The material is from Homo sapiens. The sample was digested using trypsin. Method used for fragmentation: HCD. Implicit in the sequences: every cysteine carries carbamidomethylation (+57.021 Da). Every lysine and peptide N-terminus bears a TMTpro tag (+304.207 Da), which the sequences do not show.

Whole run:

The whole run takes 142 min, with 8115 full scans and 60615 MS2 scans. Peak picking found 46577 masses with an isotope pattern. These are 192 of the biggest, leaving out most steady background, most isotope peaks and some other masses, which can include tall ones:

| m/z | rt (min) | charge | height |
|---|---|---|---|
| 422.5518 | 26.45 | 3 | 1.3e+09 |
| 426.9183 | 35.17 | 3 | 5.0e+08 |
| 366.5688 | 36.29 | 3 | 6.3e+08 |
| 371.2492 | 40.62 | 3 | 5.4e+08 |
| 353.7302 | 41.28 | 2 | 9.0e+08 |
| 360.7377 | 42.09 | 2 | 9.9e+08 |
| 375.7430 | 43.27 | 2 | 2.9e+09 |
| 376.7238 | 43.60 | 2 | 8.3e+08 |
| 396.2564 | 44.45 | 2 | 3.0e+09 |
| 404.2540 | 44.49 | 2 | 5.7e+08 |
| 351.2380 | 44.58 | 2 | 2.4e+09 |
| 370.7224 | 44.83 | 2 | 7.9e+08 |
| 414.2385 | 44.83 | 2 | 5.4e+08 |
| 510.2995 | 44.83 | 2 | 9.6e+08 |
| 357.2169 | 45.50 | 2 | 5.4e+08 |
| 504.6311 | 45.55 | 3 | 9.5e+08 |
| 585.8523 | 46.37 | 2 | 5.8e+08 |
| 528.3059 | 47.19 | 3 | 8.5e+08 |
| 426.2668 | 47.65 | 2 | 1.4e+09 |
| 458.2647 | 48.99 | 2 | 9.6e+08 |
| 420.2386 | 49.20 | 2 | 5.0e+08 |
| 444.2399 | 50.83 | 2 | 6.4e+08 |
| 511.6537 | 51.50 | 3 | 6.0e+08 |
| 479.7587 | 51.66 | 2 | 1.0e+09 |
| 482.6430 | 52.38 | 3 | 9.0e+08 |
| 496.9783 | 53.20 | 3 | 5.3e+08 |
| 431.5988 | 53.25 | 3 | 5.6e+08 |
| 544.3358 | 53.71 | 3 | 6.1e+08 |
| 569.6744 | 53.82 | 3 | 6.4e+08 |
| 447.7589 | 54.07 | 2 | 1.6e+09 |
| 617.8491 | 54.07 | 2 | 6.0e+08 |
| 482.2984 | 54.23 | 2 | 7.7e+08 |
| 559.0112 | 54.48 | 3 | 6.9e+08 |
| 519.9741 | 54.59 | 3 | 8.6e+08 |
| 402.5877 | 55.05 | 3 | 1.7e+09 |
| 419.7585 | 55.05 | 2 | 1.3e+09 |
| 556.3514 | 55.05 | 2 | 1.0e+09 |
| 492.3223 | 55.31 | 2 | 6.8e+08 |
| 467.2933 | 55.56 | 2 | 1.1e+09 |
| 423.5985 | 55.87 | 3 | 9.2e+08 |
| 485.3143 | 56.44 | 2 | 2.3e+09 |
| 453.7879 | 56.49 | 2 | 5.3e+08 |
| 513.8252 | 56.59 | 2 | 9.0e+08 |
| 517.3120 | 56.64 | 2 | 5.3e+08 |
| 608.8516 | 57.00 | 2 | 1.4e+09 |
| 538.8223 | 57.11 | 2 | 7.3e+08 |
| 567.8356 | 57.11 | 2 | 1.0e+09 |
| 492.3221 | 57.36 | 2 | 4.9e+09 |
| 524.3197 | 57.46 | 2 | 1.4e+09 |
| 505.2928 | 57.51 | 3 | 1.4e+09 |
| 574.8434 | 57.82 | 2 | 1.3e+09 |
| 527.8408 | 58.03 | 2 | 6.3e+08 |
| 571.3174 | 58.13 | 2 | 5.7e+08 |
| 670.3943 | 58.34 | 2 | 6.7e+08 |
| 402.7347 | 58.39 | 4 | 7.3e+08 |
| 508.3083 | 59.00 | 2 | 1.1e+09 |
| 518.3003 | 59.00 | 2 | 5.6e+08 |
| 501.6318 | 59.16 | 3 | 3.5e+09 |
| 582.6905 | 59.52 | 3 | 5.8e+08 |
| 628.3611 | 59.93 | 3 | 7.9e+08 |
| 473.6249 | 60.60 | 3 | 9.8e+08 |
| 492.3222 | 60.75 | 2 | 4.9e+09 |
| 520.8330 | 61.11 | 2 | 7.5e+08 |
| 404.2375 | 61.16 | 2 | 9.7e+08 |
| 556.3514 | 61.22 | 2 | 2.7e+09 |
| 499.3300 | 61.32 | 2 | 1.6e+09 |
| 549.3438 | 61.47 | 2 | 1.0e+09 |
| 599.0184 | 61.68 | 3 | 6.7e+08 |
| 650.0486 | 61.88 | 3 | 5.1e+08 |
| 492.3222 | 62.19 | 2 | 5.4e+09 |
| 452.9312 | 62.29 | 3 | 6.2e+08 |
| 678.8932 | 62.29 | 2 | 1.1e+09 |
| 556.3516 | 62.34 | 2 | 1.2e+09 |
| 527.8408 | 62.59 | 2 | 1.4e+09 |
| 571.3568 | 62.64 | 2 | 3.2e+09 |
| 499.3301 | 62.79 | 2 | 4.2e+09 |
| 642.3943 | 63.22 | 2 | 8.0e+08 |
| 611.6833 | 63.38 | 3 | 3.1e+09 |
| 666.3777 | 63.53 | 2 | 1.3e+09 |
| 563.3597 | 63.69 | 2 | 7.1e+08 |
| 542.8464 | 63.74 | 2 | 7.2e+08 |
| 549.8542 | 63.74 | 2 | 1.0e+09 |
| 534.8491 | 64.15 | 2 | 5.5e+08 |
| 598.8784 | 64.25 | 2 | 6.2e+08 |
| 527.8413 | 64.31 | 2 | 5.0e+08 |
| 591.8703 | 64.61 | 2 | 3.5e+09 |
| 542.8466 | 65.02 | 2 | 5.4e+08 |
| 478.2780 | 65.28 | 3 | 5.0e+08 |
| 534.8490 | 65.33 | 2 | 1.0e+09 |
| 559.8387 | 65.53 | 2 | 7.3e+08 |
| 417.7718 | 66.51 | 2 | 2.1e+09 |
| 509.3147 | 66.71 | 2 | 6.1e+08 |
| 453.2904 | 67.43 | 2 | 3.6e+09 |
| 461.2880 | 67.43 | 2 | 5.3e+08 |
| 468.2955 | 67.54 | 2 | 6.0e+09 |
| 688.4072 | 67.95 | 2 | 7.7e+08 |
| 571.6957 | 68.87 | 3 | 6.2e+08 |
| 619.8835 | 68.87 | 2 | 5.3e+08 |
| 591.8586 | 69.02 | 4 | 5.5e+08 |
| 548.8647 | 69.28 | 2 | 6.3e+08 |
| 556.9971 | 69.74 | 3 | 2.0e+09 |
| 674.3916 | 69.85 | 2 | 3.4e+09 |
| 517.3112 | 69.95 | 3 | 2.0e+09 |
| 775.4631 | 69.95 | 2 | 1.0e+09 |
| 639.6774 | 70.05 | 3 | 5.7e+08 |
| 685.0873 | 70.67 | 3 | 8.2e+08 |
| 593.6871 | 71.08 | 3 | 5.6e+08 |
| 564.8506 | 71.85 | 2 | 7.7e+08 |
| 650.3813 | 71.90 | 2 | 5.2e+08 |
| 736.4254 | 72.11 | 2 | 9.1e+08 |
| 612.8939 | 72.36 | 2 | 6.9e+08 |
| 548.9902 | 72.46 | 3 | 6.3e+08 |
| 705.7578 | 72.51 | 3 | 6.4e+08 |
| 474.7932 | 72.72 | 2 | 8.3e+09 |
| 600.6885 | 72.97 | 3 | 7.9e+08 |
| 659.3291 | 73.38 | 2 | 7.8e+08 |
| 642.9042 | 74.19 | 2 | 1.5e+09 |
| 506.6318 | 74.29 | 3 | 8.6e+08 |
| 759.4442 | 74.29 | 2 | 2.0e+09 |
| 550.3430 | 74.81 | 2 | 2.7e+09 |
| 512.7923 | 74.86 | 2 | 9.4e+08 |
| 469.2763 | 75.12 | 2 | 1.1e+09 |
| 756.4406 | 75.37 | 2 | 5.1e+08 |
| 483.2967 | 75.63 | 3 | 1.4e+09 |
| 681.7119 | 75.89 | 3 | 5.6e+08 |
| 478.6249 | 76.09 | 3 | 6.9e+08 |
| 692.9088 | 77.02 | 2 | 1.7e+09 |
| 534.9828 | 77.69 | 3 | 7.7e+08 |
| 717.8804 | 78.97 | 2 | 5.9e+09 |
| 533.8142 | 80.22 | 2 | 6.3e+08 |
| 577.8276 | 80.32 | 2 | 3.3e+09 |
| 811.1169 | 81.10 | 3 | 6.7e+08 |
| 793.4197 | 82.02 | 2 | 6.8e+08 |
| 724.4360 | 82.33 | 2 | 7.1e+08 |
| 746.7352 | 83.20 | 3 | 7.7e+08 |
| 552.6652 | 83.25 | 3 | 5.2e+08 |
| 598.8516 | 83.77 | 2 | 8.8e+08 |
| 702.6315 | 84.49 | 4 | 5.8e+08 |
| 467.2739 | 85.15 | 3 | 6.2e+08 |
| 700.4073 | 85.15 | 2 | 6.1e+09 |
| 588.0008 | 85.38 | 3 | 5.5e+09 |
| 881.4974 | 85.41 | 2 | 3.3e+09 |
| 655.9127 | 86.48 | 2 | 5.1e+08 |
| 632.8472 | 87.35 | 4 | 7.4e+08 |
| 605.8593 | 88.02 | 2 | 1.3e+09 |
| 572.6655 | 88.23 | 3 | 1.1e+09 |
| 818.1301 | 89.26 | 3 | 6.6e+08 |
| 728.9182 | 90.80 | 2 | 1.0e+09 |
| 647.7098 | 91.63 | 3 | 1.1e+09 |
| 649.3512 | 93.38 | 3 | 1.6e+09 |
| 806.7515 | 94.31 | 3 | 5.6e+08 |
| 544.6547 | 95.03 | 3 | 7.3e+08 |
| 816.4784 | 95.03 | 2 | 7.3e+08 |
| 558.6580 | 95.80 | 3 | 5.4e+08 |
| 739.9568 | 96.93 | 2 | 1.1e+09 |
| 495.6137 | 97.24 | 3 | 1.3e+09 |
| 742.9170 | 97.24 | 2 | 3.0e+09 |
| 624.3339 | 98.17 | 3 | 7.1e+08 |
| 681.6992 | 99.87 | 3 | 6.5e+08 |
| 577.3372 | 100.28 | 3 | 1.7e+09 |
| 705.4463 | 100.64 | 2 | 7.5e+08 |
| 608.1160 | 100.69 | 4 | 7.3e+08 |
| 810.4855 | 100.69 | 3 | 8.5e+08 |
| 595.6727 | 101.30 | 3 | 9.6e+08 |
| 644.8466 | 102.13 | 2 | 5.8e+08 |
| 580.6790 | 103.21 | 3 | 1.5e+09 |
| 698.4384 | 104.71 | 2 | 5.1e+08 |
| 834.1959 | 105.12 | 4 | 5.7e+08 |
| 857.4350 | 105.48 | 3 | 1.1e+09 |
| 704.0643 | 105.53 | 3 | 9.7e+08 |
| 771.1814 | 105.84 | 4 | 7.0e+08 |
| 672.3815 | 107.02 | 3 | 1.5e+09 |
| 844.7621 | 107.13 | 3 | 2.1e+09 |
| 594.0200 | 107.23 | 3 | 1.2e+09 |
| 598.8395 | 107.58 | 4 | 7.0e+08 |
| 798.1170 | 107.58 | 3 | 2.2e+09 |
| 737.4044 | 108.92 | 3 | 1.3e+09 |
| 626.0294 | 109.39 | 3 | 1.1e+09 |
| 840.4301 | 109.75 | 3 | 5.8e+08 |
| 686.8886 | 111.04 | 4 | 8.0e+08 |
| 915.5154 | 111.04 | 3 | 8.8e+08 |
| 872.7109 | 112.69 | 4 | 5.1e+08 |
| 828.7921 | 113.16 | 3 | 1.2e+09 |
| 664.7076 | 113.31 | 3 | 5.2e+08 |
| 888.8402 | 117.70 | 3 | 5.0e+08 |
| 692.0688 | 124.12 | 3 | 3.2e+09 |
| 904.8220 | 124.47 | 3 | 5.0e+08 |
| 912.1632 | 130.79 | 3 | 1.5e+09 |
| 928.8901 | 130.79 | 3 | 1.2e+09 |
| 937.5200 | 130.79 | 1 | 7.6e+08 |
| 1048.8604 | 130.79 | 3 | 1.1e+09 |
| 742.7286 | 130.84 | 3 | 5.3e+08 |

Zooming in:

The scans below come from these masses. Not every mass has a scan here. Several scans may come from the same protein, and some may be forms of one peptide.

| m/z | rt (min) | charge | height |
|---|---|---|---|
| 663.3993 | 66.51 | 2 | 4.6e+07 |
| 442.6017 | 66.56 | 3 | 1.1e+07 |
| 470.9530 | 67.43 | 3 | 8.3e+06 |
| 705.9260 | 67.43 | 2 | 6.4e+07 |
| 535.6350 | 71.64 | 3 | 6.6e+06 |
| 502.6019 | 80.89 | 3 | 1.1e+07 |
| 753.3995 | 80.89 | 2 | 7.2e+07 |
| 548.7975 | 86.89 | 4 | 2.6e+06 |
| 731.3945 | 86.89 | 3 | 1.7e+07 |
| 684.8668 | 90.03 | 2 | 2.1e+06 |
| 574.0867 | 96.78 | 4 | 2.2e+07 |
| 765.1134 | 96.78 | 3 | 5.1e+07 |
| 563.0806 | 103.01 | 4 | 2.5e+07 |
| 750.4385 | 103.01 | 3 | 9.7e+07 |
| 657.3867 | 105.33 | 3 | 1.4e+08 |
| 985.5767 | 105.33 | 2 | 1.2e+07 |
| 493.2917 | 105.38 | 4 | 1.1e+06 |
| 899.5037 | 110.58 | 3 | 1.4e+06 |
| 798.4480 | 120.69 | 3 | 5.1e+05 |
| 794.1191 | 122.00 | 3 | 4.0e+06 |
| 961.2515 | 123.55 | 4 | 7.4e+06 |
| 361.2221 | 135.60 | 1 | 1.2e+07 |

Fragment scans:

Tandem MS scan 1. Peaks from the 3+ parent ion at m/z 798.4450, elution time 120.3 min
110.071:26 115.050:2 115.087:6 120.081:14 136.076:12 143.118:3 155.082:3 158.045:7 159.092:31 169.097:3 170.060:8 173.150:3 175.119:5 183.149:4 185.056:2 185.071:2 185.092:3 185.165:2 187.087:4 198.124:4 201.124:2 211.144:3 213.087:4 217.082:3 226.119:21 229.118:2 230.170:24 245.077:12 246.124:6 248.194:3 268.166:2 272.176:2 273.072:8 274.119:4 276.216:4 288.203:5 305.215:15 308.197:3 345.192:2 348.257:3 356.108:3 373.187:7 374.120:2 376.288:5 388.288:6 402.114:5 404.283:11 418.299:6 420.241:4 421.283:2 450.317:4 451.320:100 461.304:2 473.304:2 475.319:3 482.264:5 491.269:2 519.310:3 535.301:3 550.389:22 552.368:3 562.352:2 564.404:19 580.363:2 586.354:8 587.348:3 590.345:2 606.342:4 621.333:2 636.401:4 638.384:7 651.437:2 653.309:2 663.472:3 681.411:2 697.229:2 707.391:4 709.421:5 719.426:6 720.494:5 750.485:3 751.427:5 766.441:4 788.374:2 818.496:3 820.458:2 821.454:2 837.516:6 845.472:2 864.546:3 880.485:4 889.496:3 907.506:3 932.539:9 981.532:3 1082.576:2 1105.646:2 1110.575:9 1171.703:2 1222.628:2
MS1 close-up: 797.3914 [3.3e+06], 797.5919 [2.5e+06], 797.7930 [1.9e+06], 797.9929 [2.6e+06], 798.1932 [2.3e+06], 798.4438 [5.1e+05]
Fragment annotation: immonium W = 159.09, intact tag = 305.22, int(PPL) = 308.20, b1 = 420.24, int(PPLI) = 421.28, y1 = 451.32, y3-NH3 = 562.35, y9++ = 586.35, b3 = 606.34, y4 = 636.40, b4 = 707.39, y5 = 751.43, b6-H2O = 889.50, b6 = 907.51, y9 = 1171.70, b8 = 1222.63
Proposed peptide: DSVTLSWEPPLIDGGAK (99%)
Protein: Titin (TTN, Q8WZ42)

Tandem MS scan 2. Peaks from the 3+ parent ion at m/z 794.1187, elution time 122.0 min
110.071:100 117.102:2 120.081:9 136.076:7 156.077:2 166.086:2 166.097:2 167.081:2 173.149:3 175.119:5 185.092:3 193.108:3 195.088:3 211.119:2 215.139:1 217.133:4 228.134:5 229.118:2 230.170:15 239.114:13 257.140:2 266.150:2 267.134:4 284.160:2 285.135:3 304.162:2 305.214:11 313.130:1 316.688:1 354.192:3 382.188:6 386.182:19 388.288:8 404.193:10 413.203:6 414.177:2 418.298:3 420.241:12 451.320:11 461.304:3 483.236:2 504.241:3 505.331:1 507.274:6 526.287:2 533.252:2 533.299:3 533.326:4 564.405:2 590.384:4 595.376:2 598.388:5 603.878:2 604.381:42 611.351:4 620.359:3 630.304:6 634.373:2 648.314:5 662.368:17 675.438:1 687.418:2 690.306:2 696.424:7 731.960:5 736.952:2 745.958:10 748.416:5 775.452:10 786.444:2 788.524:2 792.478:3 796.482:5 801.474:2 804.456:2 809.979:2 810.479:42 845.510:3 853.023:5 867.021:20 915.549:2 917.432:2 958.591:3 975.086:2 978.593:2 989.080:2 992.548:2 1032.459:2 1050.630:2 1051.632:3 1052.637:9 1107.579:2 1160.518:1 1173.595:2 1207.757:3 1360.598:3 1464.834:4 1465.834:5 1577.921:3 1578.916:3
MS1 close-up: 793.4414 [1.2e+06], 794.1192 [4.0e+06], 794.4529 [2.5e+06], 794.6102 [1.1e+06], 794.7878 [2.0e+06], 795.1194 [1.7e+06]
Fragment annotation: immonium H = 110.07, immonium F = 120.08, y1 = 166.09, int(PS-H2O) = 167.08, int(PS) = 185.09, int(HT-CO) = 211.12, int(VE) = 229.12, int(HT) = 239.11, int(FH-CO) = 257.14, int(PSV-H2O) = 266.15, y2 = 267.13, int(PSV) = 284.16, int(FH) = 285.14, intact tag = 305.21, int(PFH) = 382.19, y3-H2O = 386.18, y3 = 404.19, int(PSVE) = 413.20, b1 = 420.24, int(PFHT) = 483.24, a2 = 505.33, int(PSVEL) = 526.29, y4-H2O = 533.25, b2 = 533.33, b5-H2O++ = 595.38, b5++ = 604.38, y5-H2O = 630.30, a3 = 634.37, y5 = 648.31, b3 = 662.37, int(EIK) = 675.44, b7-H2O++ = 687.42, b7++ = 696.42, b8-H2O++ = 736.95, b8++ = 745.96, b4 = 775.45, int(IEIK) = 788.52, b9-H2O++ = 801.47, b9++ = 810.48, b10++ = 867.02, b11++ = 915.55, b12++ = 989.08, y10 = 1173.60, b5 = 1207.76
Proposed peptide: DIEIKPSVELPFHTF (99%)
Protein: Titin (TTN, Q8WZ42)

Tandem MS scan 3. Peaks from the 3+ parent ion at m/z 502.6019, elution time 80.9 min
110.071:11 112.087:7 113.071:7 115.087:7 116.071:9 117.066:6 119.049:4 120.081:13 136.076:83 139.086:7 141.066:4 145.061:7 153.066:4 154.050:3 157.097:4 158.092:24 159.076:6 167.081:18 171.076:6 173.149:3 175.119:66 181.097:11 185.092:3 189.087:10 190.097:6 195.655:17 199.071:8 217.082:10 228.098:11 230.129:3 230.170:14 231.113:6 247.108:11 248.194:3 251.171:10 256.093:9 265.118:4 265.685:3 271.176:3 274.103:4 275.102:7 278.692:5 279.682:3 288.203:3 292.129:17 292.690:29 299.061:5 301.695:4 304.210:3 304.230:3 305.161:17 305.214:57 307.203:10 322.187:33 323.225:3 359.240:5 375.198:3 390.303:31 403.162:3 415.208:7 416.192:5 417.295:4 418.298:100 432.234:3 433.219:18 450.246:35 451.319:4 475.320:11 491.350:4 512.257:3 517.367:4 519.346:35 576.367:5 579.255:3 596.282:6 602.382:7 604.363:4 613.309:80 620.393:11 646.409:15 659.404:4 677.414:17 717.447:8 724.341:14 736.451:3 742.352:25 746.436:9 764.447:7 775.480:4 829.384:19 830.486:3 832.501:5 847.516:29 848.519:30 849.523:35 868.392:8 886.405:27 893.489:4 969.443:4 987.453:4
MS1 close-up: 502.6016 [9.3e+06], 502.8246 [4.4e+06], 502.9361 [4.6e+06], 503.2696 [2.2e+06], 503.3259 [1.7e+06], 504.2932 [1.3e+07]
Fragment annotation: immonium R-NH3 = 112.09, int(GS-CO) = 117.07, immonium F = 120.08, immonium Y = 136.08, int(TG-H2O) = 141.07, int(GS) = 145.06, y1-NH3 = 158.09, int(TG) = 159.08, y1 = 175.12, int(SE-CO) = 189.09, int(SE-H2O) = 199.07, int(SE) = 217.08, int(GSE-H2O) = 256.09, int(GSE) = 274.10, int(YQ) = 292.13, y2-NH3 = 305.16, intact tag = 305.21, y2 = 322.19, a1 = 390.30, b1 = 418.30, y3-H2O = 432.23, y3-NH3 = 433.22, y3 = 450.25, a2 = 491.35, b2 = 519.35, y4-NH3 = 596.28, b3-H2O = 602.38, y4 = 613.31, b3 = 620.39, b4-H2O = 659.40, b4 = 677.41, y5-H2O = 724.34, a5 = 736.45, y5 = 742.35, b5-H2O = 746.44, b5 = 764.45, y6 = 829.38, y7-H2O = 868.39, y7 = 886.41, b6 = 893.49, y8-H2O = 969.44, y8 = 987.45
Proposed peptide: LTTGSEYQFR (99%)
Protein: Titin (TTN, Q8WZ42)

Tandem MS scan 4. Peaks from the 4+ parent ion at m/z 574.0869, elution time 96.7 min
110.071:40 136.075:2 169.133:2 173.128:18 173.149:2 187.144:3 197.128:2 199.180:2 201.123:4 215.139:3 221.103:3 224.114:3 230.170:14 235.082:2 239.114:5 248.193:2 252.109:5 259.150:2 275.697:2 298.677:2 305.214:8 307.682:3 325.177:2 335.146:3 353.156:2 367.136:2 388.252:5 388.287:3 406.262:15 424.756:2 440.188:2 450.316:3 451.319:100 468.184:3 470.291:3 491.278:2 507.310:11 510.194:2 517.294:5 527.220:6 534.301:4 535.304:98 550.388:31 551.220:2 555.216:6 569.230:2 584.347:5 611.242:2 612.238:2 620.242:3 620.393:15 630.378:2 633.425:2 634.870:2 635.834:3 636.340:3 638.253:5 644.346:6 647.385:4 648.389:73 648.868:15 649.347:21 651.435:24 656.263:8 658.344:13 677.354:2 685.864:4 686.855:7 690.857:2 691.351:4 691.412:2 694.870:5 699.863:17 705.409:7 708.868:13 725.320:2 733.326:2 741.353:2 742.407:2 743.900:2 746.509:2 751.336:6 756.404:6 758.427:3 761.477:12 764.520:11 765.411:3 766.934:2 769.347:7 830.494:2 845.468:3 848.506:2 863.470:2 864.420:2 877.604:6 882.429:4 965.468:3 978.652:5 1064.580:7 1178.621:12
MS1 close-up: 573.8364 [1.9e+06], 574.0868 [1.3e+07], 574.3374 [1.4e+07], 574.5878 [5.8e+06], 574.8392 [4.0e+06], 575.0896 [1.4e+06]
Fragment annotation: immonium H = 110.07, int(IS-CO) = 173.13, int(TL-CO) = 187.14, int(TL-H2O) = 197.13, int(IS) = 201.12, int(TL) = 215.14, int(HT-H2O) = 221.10, int(NH-CO) = 224.11, int(HT) = 239.11, int(NH) = 252.11, y2++ = 275.70, intact tag = 305.21, int(NHT-H2O) = 335.15, int(NHT) = 353.16, int(DNH) = 367.14, b1 = 406.26, y1 = 451.32, int(TDNH) = 468.18, a2 = 507.31, b2-H2O = 517.29, b2 = 535.30, y2 = 550.39, a3 = 620.39, b3-H2O = 630.38, y3-H2O = 633.43, b3 = 648.39, y3 = 651.44, b9++ = 658.34, b10-H2O++ = 699.86, b10++ = 708.87, y4-H2O = 746.51, b11-H2O++ = 756.40, y11-NH3++ = 758.43, b4 = 761.48, y4 = 764.52, b11++ = 765.41, y11++ = 766.93, b5-H2O = 830.49, b5 = 848.51, b13-H2O++ = 863.47, y5 = 877.60, y6 = 978.65, b7 = 1064.58, b8 = 1178.62
Proposed peptide: TEIISTDNHTLLTVK (99%)
Protein: Titin (TTN, Q8WZ42)

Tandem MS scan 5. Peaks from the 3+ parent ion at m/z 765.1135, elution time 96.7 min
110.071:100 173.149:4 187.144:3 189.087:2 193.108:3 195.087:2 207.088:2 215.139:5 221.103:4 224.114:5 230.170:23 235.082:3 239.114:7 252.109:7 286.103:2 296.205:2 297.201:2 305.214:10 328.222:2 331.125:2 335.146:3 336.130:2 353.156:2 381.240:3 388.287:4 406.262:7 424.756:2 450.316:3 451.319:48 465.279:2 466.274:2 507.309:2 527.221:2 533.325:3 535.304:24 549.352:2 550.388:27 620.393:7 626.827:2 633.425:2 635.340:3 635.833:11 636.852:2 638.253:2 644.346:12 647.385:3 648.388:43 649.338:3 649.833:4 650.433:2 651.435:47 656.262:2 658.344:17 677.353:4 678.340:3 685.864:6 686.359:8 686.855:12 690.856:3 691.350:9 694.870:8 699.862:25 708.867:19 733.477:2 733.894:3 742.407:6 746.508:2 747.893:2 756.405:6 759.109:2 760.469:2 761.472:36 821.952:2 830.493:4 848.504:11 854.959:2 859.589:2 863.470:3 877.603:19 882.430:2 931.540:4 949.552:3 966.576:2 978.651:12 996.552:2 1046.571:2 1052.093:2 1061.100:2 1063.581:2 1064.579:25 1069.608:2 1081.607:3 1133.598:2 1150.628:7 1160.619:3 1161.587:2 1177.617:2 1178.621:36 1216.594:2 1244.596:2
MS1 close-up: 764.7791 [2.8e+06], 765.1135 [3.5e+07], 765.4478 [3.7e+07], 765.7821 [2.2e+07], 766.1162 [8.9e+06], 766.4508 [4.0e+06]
Same neutral mass as scan 4, at another charge and at about the same time. Recurring here: that scan's b8, b9++, b10++, y1, y2, y3, y5 and y6.
Fragment annotation: immonium H = 110.07, int(TL-CO) = 187.14, int(ST) = 189.09, int(TL) = 215.14, int(HT-H2O) = 221.10, int(NH-CO) = 224.11, int(HT) = 239.11, int(NH) = 252.11, intact tag = 305.21, int(TLL) = 328.22, int(TDN) = 331.13, int(NHT-H2O) = 335.15, int(NHT) = 353.16, b1 = 406.26, y1 = 451.32, int(HTLL) = 465.28, a2 = 507.31, b2 = 535.30, y7-H2O++ = 549.35, y2 = 550.39, a3 = 620.39, y3-H2O = 633.43, b3 = 648.39, b9-H2O++ = 649.34, b9-NH3++ = 649.83, y3 = 651.44, b9++ = 658.34, b10-H2O++ = 699.86, b10++ = 708.87, a4 = 733.48, y4-H2O = 746.51, b11-H2O++ = 756.41, precursor-H2O+++ = 759.11, b4 = 761.47, b12++ = 821.95, b5-H2O = 830.49, b5 = 848.50, y5-H2O = 859.59, b13-H2O++ = 863.47, y5 = 877.60, b6-H2O = 931.54, b6 = 949.55, y6 = 978.65, b7-H2O = 1046.57, b7 = 1064.58, a8 = 1150.63, b8-H2O = 1160.62, b8-NH3 = 1161.59, b8 = 1178.62
Proposed peptide: TEIISTDNHTLLTVK (99%)
Protein: Titin (TTN, Q8WZ42)

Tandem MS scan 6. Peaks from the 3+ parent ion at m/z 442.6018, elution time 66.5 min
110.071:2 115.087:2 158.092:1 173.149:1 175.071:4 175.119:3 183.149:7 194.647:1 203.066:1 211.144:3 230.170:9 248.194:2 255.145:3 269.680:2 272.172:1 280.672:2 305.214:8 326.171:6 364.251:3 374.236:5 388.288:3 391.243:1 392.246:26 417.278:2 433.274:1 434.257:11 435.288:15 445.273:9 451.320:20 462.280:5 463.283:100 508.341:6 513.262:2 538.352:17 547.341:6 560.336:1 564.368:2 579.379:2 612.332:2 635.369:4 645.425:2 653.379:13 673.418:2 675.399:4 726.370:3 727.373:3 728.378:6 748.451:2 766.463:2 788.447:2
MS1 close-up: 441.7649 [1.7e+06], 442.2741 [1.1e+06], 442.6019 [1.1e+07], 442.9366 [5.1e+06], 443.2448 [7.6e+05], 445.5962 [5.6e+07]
Fragment annotation: int(DS-CO) = 175.07, int(PL-CO) = 183.15, int(DS) = 203.07, int(PL) = 211.14, y2++ = 269.68, intact tag = 305.21, int(PLD) = 326.17, a1 = 364.25, b1 = 392.25, a2 = 435.29, b2-H2O = 445.27, y1 = 451.32, b2 = 463.28, y2 = 538.35, b3 = 560.34, y3-H2O = 635.37, a4 = 645.43, y3 = 653.38, b4 = 673.42, y4-H2O = 748.45, y4 = 766.46, b5 = 788.45
Proposed peptide: SAPLDSK (99%)
Protein: Titin (TTN, Q8WZ42)

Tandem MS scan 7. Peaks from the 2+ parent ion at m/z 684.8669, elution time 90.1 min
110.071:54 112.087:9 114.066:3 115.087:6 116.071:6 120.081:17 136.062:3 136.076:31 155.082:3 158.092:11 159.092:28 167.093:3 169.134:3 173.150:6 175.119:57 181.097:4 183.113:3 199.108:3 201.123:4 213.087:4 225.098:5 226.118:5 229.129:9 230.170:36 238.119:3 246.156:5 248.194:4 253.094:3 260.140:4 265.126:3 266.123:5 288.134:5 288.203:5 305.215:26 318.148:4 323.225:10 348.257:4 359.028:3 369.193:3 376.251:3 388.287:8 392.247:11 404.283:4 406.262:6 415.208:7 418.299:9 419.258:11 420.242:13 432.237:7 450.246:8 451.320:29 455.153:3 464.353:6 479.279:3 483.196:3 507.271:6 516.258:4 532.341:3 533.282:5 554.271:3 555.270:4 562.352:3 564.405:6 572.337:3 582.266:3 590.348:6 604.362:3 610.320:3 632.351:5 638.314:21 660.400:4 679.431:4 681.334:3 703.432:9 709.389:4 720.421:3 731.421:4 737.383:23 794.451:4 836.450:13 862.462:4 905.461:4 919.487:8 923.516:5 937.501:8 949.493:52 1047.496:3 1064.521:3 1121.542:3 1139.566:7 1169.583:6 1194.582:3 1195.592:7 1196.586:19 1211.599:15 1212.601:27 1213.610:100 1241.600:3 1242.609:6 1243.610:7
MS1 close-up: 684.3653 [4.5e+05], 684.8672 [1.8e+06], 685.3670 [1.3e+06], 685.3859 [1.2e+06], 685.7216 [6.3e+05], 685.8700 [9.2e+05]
Fragment annotation: immonium R-NH3 = 112.09, y1-NH3 = 158.09, immonium W = 159.09, y1 = 175.12, y2-NH3 = 229.13, y2 = 246.16, intact tag = 305.22, int(SMV) = 318.15, a1 = 392.25, y3-NH3 = 415.21, b1 = 420.24, y3 = 432.24, a2 = 479.28, b2 = 507.27, y4-NH3 = 516.26, y4 = 533.28, a3 = 610.32, y5 = 632.35, b3 = 638.31, a4 = 709.39, y6 = 731.42, b4 = 737.38, b5 = 836.45, y7 = 862.46, b6-H2O = 919.49, b6 = 937.50, y8 = 949.49
Proposed peptide: DSMVVTWAR (99%)
Protein: Titin (TTN, Q8WZ42)

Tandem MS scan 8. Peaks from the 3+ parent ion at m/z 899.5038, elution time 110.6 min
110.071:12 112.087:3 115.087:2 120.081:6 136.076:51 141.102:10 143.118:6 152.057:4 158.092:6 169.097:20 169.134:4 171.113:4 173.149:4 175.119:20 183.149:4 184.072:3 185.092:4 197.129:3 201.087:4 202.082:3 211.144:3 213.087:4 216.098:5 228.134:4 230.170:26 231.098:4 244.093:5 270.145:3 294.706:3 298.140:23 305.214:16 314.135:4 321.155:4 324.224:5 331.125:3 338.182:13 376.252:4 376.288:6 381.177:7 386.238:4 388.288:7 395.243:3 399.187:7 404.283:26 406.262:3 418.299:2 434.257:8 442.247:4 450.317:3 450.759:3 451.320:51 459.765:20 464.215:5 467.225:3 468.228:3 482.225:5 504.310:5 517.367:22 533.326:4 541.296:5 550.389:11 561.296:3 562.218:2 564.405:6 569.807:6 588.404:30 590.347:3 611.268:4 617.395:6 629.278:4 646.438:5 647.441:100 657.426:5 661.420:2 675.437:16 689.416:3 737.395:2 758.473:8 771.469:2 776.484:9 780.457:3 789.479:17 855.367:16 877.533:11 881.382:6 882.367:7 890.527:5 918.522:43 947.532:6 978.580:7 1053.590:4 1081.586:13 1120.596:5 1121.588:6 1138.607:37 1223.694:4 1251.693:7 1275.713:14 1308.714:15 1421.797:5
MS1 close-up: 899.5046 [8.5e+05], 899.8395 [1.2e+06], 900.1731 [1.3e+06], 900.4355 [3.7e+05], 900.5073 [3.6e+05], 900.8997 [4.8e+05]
Fragment annotation: immonium Y = 136.08, int(PA-CO) = 141.10, int(GI-CO) = 143.12, int(PA) = 169.10, int(PV-CO) = 169.13, int(GI) = 171.11, int(LP-CO) = 183.15, int(SN-H2O) = 184.07, int(PV) = 197.13, int(AE) = 201.09, int(SN) = 202.08, int(LP) = 211.14, int(ET-H2O) = 213.09, int(NE-CO) = 216.10, int(GIG) = 228.13, int(ET) = 231.10, int(NE) = 244.09, int(PAE) = 298.14, intact tag = 305.21, y3++ = 324.22, int(SNE) = 331.13, a1 = 376.29, int(PAET) = 399.19, b1 = 404.28, y1 = 451.32, b2 = 517.37, y2 = 550.39, b3 = 588.40, int(PAETTE) = 629.28, y3 = 647.44, b4-H2O = 657.43, b4 = 675.44, y4-H2O = 758.47, b5-H2O = 771.47, y4 = 776.48, b5 = 789.48, y5 = 877.53, a6 = 890.53, b6 = 918.52, y6 = 978.58, a7 = 1053.59, b7 = 1081.59, b8-H2O = 1120.60, b8-NH3 = 1121.59, b8 = 1138.61, a9 = 1223.69, b9 = 1251.69, y9 = 1275.71, b10 = 1308.71, b11 = 1421.80
Proposed peptide: VLASNEYGIGLPAETTEPVK (99%)
Protein: Titin (TTN, Q8WZ42)

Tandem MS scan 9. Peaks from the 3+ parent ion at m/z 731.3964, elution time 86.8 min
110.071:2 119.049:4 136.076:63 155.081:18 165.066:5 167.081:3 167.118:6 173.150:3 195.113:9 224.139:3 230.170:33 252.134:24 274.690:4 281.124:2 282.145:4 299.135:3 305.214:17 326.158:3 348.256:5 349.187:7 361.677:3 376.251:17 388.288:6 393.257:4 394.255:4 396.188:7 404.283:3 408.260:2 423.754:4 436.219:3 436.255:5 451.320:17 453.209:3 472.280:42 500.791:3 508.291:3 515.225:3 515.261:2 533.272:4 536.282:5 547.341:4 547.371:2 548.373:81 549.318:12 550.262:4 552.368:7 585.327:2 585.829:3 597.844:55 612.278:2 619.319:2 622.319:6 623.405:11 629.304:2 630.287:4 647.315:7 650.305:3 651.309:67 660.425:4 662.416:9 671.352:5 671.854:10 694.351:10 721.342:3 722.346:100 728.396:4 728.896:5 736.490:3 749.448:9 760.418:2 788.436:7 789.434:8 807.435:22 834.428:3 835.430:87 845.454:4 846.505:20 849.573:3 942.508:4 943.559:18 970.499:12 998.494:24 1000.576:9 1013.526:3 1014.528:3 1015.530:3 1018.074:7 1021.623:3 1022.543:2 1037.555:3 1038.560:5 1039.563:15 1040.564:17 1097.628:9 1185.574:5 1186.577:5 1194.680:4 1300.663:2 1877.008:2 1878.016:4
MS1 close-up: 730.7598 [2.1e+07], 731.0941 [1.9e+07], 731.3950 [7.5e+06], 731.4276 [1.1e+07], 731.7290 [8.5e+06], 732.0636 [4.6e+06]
Fragment annotation: immonium Y = 136.08, int(PG) = 155.08, int(PP-CO) = 167.12, int(PP) = 195.11, int(PPG) = 252.13, y2++ = 274.69, int(PSN-H2O) = 281.12, int(PPS) = 282.15, int(PSN) = 299.14, intact tag = 305.21, a1 = 348.26, int(PPGP) = 349.19, b1 = 376.25, int(PPSN) = 396.19, y5++ = 423.75, int(PGPPS) = 436.22, y1 = 451.32, y6++ = 472.28, y7++ = 500.79, a2 = 508.29, int(PPGPPS) = 533.27, b2 = 536.28, y2 = 548.37, y8++ = 549.32, int(PGPPSN) = 550.26, y9++ = 597.84, b3 = 651.31, y3 = 662.42, a4 = 694.35, b4 = 722.35, y4 = 749.45, a5 = 807.44, b5 = 835.43, y5 = 846.51, y6 = 943.56, a6 = 970.50, b6 = 998.49, y7 = 1000.58, y8 = 1097.63, y9 = 1194.68
Proposed peptide: ACDALYPPGPPSNPK (99%)
Protein: Titin (TTN, Q8WZ42)
Probable co-eluting peptide: MADKDGDLIATK [z=3] - y2 = 552.37, b3 = 622.32, y3 = 623.41, y4 = 736.49, y5 = 849.57, y7 = 1021.62

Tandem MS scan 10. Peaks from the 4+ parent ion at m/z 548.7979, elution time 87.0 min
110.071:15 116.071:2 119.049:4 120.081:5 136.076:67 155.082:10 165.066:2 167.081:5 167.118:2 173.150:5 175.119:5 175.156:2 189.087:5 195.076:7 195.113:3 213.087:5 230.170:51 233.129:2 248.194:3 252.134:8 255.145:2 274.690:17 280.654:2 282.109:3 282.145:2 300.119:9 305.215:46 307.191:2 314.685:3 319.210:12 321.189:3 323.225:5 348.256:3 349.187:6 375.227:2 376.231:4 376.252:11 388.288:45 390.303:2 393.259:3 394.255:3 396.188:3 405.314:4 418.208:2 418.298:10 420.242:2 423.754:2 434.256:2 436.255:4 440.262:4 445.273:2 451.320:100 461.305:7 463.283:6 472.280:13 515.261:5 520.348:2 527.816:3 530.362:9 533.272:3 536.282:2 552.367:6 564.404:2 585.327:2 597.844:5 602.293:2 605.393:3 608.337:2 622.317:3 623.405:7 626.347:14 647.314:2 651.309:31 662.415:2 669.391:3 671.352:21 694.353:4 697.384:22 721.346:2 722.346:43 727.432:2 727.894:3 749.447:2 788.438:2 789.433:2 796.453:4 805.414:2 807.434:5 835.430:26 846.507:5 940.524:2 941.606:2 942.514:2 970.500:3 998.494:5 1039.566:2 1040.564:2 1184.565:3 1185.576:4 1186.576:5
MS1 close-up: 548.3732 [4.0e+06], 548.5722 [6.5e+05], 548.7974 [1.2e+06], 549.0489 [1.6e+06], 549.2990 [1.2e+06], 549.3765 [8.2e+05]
Same neutral mass as scan 9, at another charge and at about the same time. Recurring here: that scan's y1, y2++, y3, y4, y5, y5++, y6++ and y9++.
Fragment annotation: immonium Y = 136.08, int(PG) = 155.08, int(PP-CO) = 167.12, int(PP) = 195.11, int(PPG) = 252.13, y2++ = 274.69, int(PPS) = 282.15, intact tag = 305.22, a1 = 348.26, int(PPGP) = 349.19, y4++ = 375.23, b1 = 376.25, int(PPSN) = 396.19, y5++ = 423.75, y1 = 451.32, y6++ = 472.28, y2-H2O = 530.36, int(PPGPPS) = 533.27, b2 = 536.28, y9++ = 597.84, b3 = 651.31, y3 = 662.42, a4 = 694.35, b4 = 722.35, y4 = 749.45, a5 = 807.43, b5 = 835.43, y5 = 846.51, a6 = 970.50, b6 = 998.49
Proposed peptide: ACDALYPPGPPSNPK (99%)
Protein: Titin (TTN, Q8WZ42)

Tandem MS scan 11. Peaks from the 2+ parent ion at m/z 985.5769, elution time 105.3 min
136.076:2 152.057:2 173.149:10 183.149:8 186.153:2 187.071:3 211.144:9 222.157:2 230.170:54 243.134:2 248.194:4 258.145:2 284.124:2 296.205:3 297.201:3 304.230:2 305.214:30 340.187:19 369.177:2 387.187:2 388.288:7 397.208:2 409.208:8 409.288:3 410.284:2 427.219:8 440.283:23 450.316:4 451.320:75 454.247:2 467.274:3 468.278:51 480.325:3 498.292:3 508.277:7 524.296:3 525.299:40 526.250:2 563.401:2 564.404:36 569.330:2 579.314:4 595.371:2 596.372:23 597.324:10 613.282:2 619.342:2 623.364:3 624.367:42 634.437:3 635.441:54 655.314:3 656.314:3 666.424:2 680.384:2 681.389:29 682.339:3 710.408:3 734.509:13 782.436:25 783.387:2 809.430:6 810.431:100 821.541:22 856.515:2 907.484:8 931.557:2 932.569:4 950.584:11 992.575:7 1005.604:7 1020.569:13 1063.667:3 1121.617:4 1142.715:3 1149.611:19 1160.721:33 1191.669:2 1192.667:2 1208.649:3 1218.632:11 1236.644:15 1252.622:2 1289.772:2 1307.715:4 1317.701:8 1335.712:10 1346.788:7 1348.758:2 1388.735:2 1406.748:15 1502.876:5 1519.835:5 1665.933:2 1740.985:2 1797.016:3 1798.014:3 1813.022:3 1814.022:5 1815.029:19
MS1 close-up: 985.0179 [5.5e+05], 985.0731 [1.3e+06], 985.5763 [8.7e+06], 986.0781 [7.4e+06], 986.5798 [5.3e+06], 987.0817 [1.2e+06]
Fragment annotation: immonium Y = 136.08, int(PL-CO) = 183.15, int(GE) = 187.07, int(PL) = 211.14, int(LE) = 243.13, int(SVA) = 258.15, int(GEP) = 284.12, intact tag = 305.21, int(EPL) = 340.19, int(ESVA) = 387.19, int(GEPL) = 397.21, int(PLES) = 427.22, a1 = 440.28, y1 = 451.32, b1 = 468.28, b2 = 525.30, y2 = 564.40, a3 = 596.37, int(PLESVA) = 597.32, b3 = 624.37, y3 = 635.44, b4 = 681.39, y4 = 734.51, a5 = 782.44, b5 = 810.43, y5 = 821.54, b6 = 907.48, y6-H2O = 932.57, y6 = 950.58, a7 = 992.58, b7 = 1020.57, y7 = 1063.67, a8 = 1121.62, y8-H2O = 1142.72, b8 = 1149.61, y8 = 1160.72, a9 = 1208.65, b9-H2O = 1218.63, b9 = 1236.64, y9 = 1289.77, a10 = 1307.72, b10-H2O = 1317.70, b10 = 1335.71, y10 = 1346.79, b11-H2O = 1388.74, b11 = 1406.75, y12 = 1502.88, b12 = 1519.84
Proposed peptide: YGVGEPLESVAIK (99%)
Protein: Titin (TTN, Q8WZ42)

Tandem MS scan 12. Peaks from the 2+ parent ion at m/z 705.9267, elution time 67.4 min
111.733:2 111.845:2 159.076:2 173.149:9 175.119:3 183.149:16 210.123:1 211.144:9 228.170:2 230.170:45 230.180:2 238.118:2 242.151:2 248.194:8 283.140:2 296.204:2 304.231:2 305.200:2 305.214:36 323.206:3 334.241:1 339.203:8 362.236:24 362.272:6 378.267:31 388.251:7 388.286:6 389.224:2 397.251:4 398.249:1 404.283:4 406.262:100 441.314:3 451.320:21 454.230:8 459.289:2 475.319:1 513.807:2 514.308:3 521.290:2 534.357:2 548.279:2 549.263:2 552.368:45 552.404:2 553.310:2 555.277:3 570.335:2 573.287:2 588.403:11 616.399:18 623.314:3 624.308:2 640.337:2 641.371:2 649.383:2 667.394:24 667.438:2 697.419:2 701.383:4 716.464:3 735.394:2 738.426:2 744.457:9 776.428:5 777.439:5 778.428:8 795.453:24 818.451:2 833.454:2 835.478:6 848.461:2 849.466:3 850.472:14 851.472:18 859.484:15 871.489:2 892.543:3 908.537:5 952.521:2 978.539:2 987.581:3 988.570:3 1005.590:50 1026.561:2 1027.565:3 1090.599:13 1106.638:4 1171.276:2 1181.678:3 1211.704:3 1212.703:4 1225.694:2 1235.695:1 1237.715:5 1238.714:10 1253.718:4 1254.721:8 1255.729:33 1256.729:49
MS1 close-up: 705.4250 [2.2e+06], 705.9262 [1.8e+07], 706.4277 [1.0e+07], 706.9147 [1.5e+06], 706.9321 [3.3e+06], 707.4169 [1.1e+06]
Fragment annotation: int(PI-CO) = 183.15, int(PI) = 211.14, int(IQ) = 242.15, intact tag = 305.21, int(PIQ) = 339.20, a1 = 378.27, y4-H2O++ = 389.22, b1 = 406.26, y1 = 451.32, int(PIQD) = 454.23, a2 = 475.32, y2-H2O = 534.36, y2 = 552.37, int(PIQDT) = 555.28, a3 = 588.40, b3 = 616.40, y3-H2O = 649.38, y3 = 667.39, precursor-NH3++ = 697.42, a4 = 716.46, b4 = 744.46, y4-H2O = 777.44, y4-NH3 = 778.43, y4 = 795.45, b5 = 859.48, y5 = 908.54, y6-H2O = 987.58, y6-NH3 = 988.57, y6 = 1005.59
Proposed peptide: TPIQDTK (99%)
Protein: Titin (TTN, Q8WZ42)
Probable co-eluting peptide: SSKDPSAPPAPANLR [z=3] - y1 = 175.12, y5 = 570.34, y6 = 641.37, y7 = 738.43, y8 = 835.48, y11 = 1090.60

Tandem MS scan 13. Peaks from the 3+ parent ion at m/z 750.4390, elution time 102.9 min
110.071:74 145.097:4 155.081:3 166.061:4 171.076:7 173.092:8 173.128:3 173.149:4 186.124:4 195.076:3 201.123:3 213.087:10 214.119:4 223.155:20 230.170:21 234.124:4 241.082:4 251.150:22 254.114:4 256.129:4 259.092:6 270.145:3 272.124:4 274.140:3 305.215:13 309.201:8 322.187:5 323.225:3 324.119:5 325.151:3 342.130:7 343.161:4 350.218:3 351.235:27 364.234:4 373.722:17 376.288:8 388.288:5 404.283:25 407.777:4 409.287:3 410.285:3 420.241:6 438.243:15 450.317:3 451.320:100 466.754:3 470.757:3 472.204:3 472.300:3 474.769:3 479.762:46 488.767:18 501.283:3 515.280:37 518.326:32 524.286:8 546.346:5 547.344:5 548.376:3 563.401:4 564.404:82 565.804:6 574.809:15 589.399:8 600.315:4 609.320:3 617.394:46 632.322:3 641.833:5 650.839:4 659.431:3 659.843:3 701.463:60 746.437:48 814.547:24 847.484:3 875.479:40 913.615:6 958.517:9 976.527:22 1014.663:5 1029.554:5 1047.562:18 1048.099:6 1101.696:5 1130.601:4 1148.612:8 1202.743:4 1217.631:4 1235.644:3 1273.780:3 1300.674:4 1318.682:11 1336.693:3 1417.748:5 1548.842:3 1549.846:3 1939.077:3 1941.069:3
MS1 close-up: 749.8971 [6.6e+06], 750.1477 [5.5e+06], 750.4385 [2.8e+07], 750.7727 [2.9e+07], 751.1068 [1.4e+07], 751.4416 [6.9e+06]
Fragment annotation: immonium H = 110.07, int(TA-CO) = 145.10, int(TA-H2O) = 155.08, int(TA) = 173.09, int(TV-CO) = 173.13, int(NV-CO) = 186.12, int(TV) = 201.12, int(NV) = 214.12, int(LH-CO) = 223.16, int(EE-H2O) = 241.08, int(LH) = 251.15, int(TAT-H2O) = 256.13, int(EE) = 259.09, int(TAT) = 274.14, intact tag = 305.22, int(NVE-H2O) = 325.15, int(NVE) = 343.16, int(VLH) = 350.22, y3++ = 351.24, int(LHI) = 364.23, a1 = 376.29, b1 = 404.28, y4++ = 407.78, y1 = 451.32, int(NVEE) = 472.20, b2 = 518.33, y2 = 564.40, a3 = 589.40, b3 = 617.39, y3 = 701.46, b4 = 746.44, y4 = 814.55, a5 = 847.48, b5 = 875.48, y5 = 913.62, b6-H2O = 958.52, b6 = 976.53, y6 = 1014.66, b7-H2O = 1029.55, b7 = 1047.56, y7 = 1101.70, b8-H2O = 1130.60, b8 = 1148.61, y8 = 1202.74, b9-H2O = 1217.63, b9 = 1235.64, y9 = 1273.78, b10-H2O = 1318.68, b10 = 1336.69, b11-H2O = 1417.75, b12 = 1548.84, b12 isotope = 1549.85
Proposed peptide: VNVEETATSTVLHIK (99%)
Protein: Titin (TTN, Q8WZ42)

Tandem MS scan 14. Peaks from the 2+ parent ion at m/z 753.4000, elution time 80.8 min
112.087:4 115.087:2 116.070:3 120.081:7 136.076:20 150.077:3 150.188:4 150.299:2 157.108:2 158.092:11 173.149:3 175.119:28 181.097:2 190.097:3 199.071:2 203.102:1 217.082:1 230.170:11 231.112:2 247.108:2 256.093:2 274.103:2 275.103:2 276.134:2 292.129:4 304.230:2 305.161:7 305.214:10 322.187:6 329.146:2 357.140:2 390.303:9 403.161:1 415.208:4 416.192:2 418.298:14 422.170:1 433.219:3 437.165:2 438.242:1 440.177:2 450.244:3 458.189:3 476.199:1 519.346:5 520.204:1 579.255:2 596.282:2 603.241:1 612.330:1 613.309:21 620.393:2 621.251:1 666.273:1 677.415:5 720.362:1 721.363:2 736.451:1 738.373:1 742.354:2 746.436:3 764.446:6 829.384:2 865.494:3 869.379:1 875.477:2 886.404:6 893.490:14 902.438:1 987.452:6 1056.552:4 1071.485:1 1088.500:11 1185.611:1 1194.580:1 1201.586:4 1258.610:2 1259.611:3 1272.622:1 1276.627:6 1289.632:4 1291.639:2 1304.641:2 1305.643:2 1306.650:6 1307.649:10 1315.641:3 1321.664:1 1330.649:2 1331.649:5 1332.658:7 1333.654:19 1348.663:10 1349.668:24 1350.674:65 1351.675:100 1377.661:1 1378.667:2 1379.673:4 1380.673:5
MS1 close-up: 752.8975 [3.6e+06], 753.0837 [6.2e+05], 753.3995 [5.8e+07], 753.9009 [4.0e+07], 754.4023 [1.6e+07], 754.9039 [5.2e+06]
The same neutral mass as scan 3, in a different charge state and at about the same time. Recurring here: scan 3's y1, y2, y3, y4, y5, y6, y7 and y8.
Fragment annotation: immonium R-NH3 = 112.09, immonium F = 120.08, immonium Y = 136.08, y1-H2O = 157.11, y1-NH3 = 158.09, y1 = 175.12, int(GSE-H2O) = 256.09, int(GSE) = 274.10, y2-NH3 = 305.16, intact tag = 305.21, y2 = 322.19, a1 = 390.30, b1 = 418.30, y3-NH3 = 433.22, int(GSEY) = 437.17, y3 = 450.24, b2 = 519.35, y4-NH3 = 596.28, y4 = 613.31, b3 = 620.39, b4 = 677.42, a5 = 736.45, y5 = 742.35, b5-H2O = 746.44, b5 = 764.45, y6 = 829.38, a6 = 865.49, y7-NH3 = 869.38, b6-H2O = 875.48, y7 = 886.40, b6 = 893.49, y8 = 987.45, b7 = 1056.55, y9 = 1088.50
Proposed peptide: LTTGSEYQFR (99%)
Protein: Titin (TTN, Q8WZ42)

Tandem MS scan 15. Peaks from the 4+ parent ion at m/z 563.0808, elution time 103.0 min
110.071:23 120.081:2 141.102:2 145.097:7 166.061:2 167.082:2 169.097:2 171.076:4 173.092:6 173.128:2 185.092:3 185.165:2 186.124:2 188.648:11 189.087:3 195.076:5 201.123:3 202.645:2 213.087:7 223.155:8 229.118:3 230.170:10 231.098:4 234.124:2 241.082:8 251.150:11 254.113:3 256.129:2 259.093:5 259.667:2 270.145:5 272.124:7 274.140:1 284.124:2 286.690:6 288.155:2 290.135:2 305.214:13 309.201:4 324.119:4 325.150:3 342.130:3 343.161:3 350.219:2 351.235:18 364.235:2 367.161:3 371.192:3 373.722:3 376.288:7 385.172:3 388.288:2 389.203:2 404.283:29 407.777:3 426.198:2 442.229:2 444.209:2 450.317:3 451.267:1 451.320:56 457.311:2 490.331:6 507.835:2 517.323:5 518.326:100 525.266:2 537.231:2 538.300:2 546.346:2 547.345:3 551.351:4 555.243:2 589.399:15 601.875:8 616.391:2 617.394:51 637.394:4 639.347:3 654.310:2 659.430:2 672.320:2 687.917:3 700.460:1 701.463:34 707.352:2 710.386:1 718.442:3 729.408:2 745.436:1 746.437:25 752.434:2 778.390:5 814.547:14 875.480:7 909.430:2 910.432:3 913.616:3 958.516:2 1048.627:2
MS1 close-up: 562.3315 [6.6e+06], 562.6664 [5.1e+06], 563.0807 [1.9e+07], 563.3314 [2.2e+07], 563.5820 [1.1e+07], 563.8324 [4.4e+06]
The same neutral mass as scan 13, at another charge and at about the same time. Recurring here: scan 13's b4, b5, y1, y3, y3++, y4, y4++ and y5.
Fragment annotation: immonium H = 110.07, int(TA-CO) = 145.10, int(TS-H2O) = 171.08, int(TA) = 173.09, int(TV-CO) = 173.13, int(TS) = 189.09, int(TV) = 201.12, int(ET-H2O) = 213.09, int(LH-CO) = 223.16, int(VE) = 229.12, int(ET) = 231.10, int(EE-H2O) = 241.08, int(LH) = 251.15, int(TAT-H2O) = 256.13, int(EE) = 259.09, int(STV-H2O) = 270.15, int(TST-H2O) = 272.12, int(TAT) = 274.14, int(STV) = 288.16, int(TST) = 290.14, intact tag = 305.21, int(NVE-H2O) = 325.15, int(NVE) = 343.16, int(VLH) = 350.22, y3++ = 351.24, int(LHI) = 364.24, a1 = 376.29, int(TSTV) = 389.20, b1 = 404.28, y4++ = 407.78, int(TVLH) = 451.27, y1 = 451.32, y5++ = 457.31, a2 = 490.33, y6++ = 507.84, b2 = 518.33, y7++ = 551.35, a3 = 589.40, y8++ = 601.88, b3 = 617.39, y9++ = 637.39, y10++ = 687.92, y3 = 701.46, a4 = 718.44, b4-NH3 = 729.41, b4 = 746.44, y11++ = 752.43, y4 = 814.55, b5 = 875.48, y5 = 913.62, b6-H2O = 958.52
Proposed peptide: VNVEETATSTVLHIK (99%)
Protein: Titin (TTN, Q8WZ42)

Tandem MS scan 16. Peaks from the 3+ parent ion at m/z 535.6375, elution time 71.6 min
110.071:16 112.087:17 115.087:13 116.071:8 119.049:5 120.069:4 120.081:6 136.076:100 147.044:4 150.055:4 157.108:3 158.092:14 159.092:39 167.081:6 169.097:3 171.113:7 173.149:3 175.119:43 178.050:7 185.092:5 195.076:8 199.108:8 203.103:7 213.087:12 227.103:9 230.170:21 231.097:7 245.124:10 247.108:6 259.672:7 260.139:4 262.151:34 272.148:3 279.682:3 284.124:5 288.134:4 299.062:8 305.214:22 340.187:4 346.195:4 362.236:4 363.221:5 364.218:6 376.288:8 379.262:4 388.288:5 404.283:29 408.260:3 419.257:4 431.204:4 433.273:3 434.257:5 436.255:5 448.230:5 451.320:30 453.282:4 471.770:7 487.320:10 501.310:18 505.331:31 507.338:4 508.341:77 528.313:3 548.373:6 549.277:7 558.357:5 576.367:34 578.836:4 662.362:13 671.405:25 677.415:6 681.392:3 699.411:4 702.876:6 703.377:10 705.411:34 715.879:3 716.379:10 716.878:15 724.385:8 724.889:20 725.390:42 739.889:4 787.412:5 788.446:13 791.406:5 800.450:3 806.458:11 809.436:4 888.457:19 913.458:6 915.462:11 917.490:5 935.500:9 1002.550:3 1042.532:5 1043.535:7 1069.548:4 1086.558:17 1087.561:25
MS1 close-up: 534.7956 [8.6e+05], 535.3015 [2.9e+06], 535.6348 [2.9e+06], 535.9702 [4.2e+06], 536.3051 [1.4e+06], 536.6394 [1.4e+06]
Fragment annotation: immonium R-NH3 = 112.09, y1-H2O = 157.11, y1-NH3 = 158.09, immonium W = 159.09, y1 = 175.12, y2-NH3 = 245.12, b2++ = 259.67, y2 = 262.15, intact tag = 305.21, int(PEI) = 340.19, b1 = 362.24, y3-NH3 = 431.20, y3 = 448.23, b6++ = 471.77, b2-NH3 = 501.31, b7++ = 528.31, y4 = 549.28, b8++ = 578.84, y5 = 662.36, b4-NH3 = 699.41, y6 = 791.41, y7 = 888.46, y9 = 1086.56, y9 isotope = 1087.56
Proposed peptide: GRPTPEITWSR picked at isotope +1 (99%)
Protein: Titin (TTN, Q8WZ42)

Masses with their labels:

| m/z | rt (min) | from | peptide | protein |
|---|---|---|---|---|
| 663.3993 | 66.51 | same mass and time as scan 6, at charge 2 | SAPLDSK | TTN |
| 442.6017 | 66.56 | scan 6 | SAPLDSK | TTN |
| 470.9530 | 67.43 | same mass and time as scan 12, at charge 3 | TPIQDTK | TTN |
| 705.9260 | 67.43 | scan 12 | TPIQDTK | TTN |
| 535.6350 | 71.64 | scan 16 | GRPTPEITWSR picked at isotope +1 | TTN |
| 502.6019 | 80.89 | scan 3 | LTTGSEYQFR | TTN |
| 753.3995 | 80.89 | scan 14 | LTTGSEYQFR | TTN |
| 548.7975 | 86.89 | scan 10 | ACDALYPPGPPSNPK | TTN |
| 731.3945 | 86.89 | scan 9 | ACDALYPPGPPSNPK | TTN |
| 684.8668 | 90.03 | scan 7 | DSMVVTWAR | TTN |
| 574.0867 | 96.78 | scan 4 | TEIISTDNHTLLTVK | TTN |
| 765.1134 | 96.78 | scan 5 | TEIISTDNHTLLTVK | TTN |
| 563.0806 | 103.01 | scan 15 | VNVEETATSTVLHIK | TTN |
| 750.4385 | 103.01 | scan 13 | VNVEETATSTVLHIK | TTN |
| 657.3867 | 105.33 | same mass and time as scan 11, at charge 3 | YGVGEPLESVAIK | TTN |
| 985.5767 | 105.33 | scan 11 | YGVGEPLESVAIK | TTN |
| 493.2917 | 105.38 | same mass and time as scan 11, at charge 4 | YGVGEPLESVAIK | TTN |
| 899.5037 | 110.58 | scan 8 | VLASNEYGIGLPAETTEPVK | TTN |
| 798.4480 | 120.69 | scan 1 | DSVTLSWEPPLIDGGAK | TTN |
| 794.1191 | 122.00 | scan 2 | DIEIKPSVELPFHTF | TTN |
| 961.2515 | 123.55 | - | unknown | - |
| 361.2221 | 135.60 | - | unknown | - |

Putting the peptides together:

- Scans 1, 2, 3, 4, 5, 6, 7, 8, 9, 10, 11, 12, 13, 14, 15 and 16: 12 peptides of Titin (TTN, Q8WZ42). These scans cover residues 24977-24987, 25285-25299, 25415-25421, 25484-25490, 25843-25851, 25923-25937, 26140-26156, 26199-26218, 26317-26331, 26478-26487, 26763-26777 and 26890-26902 of its 34350 residues.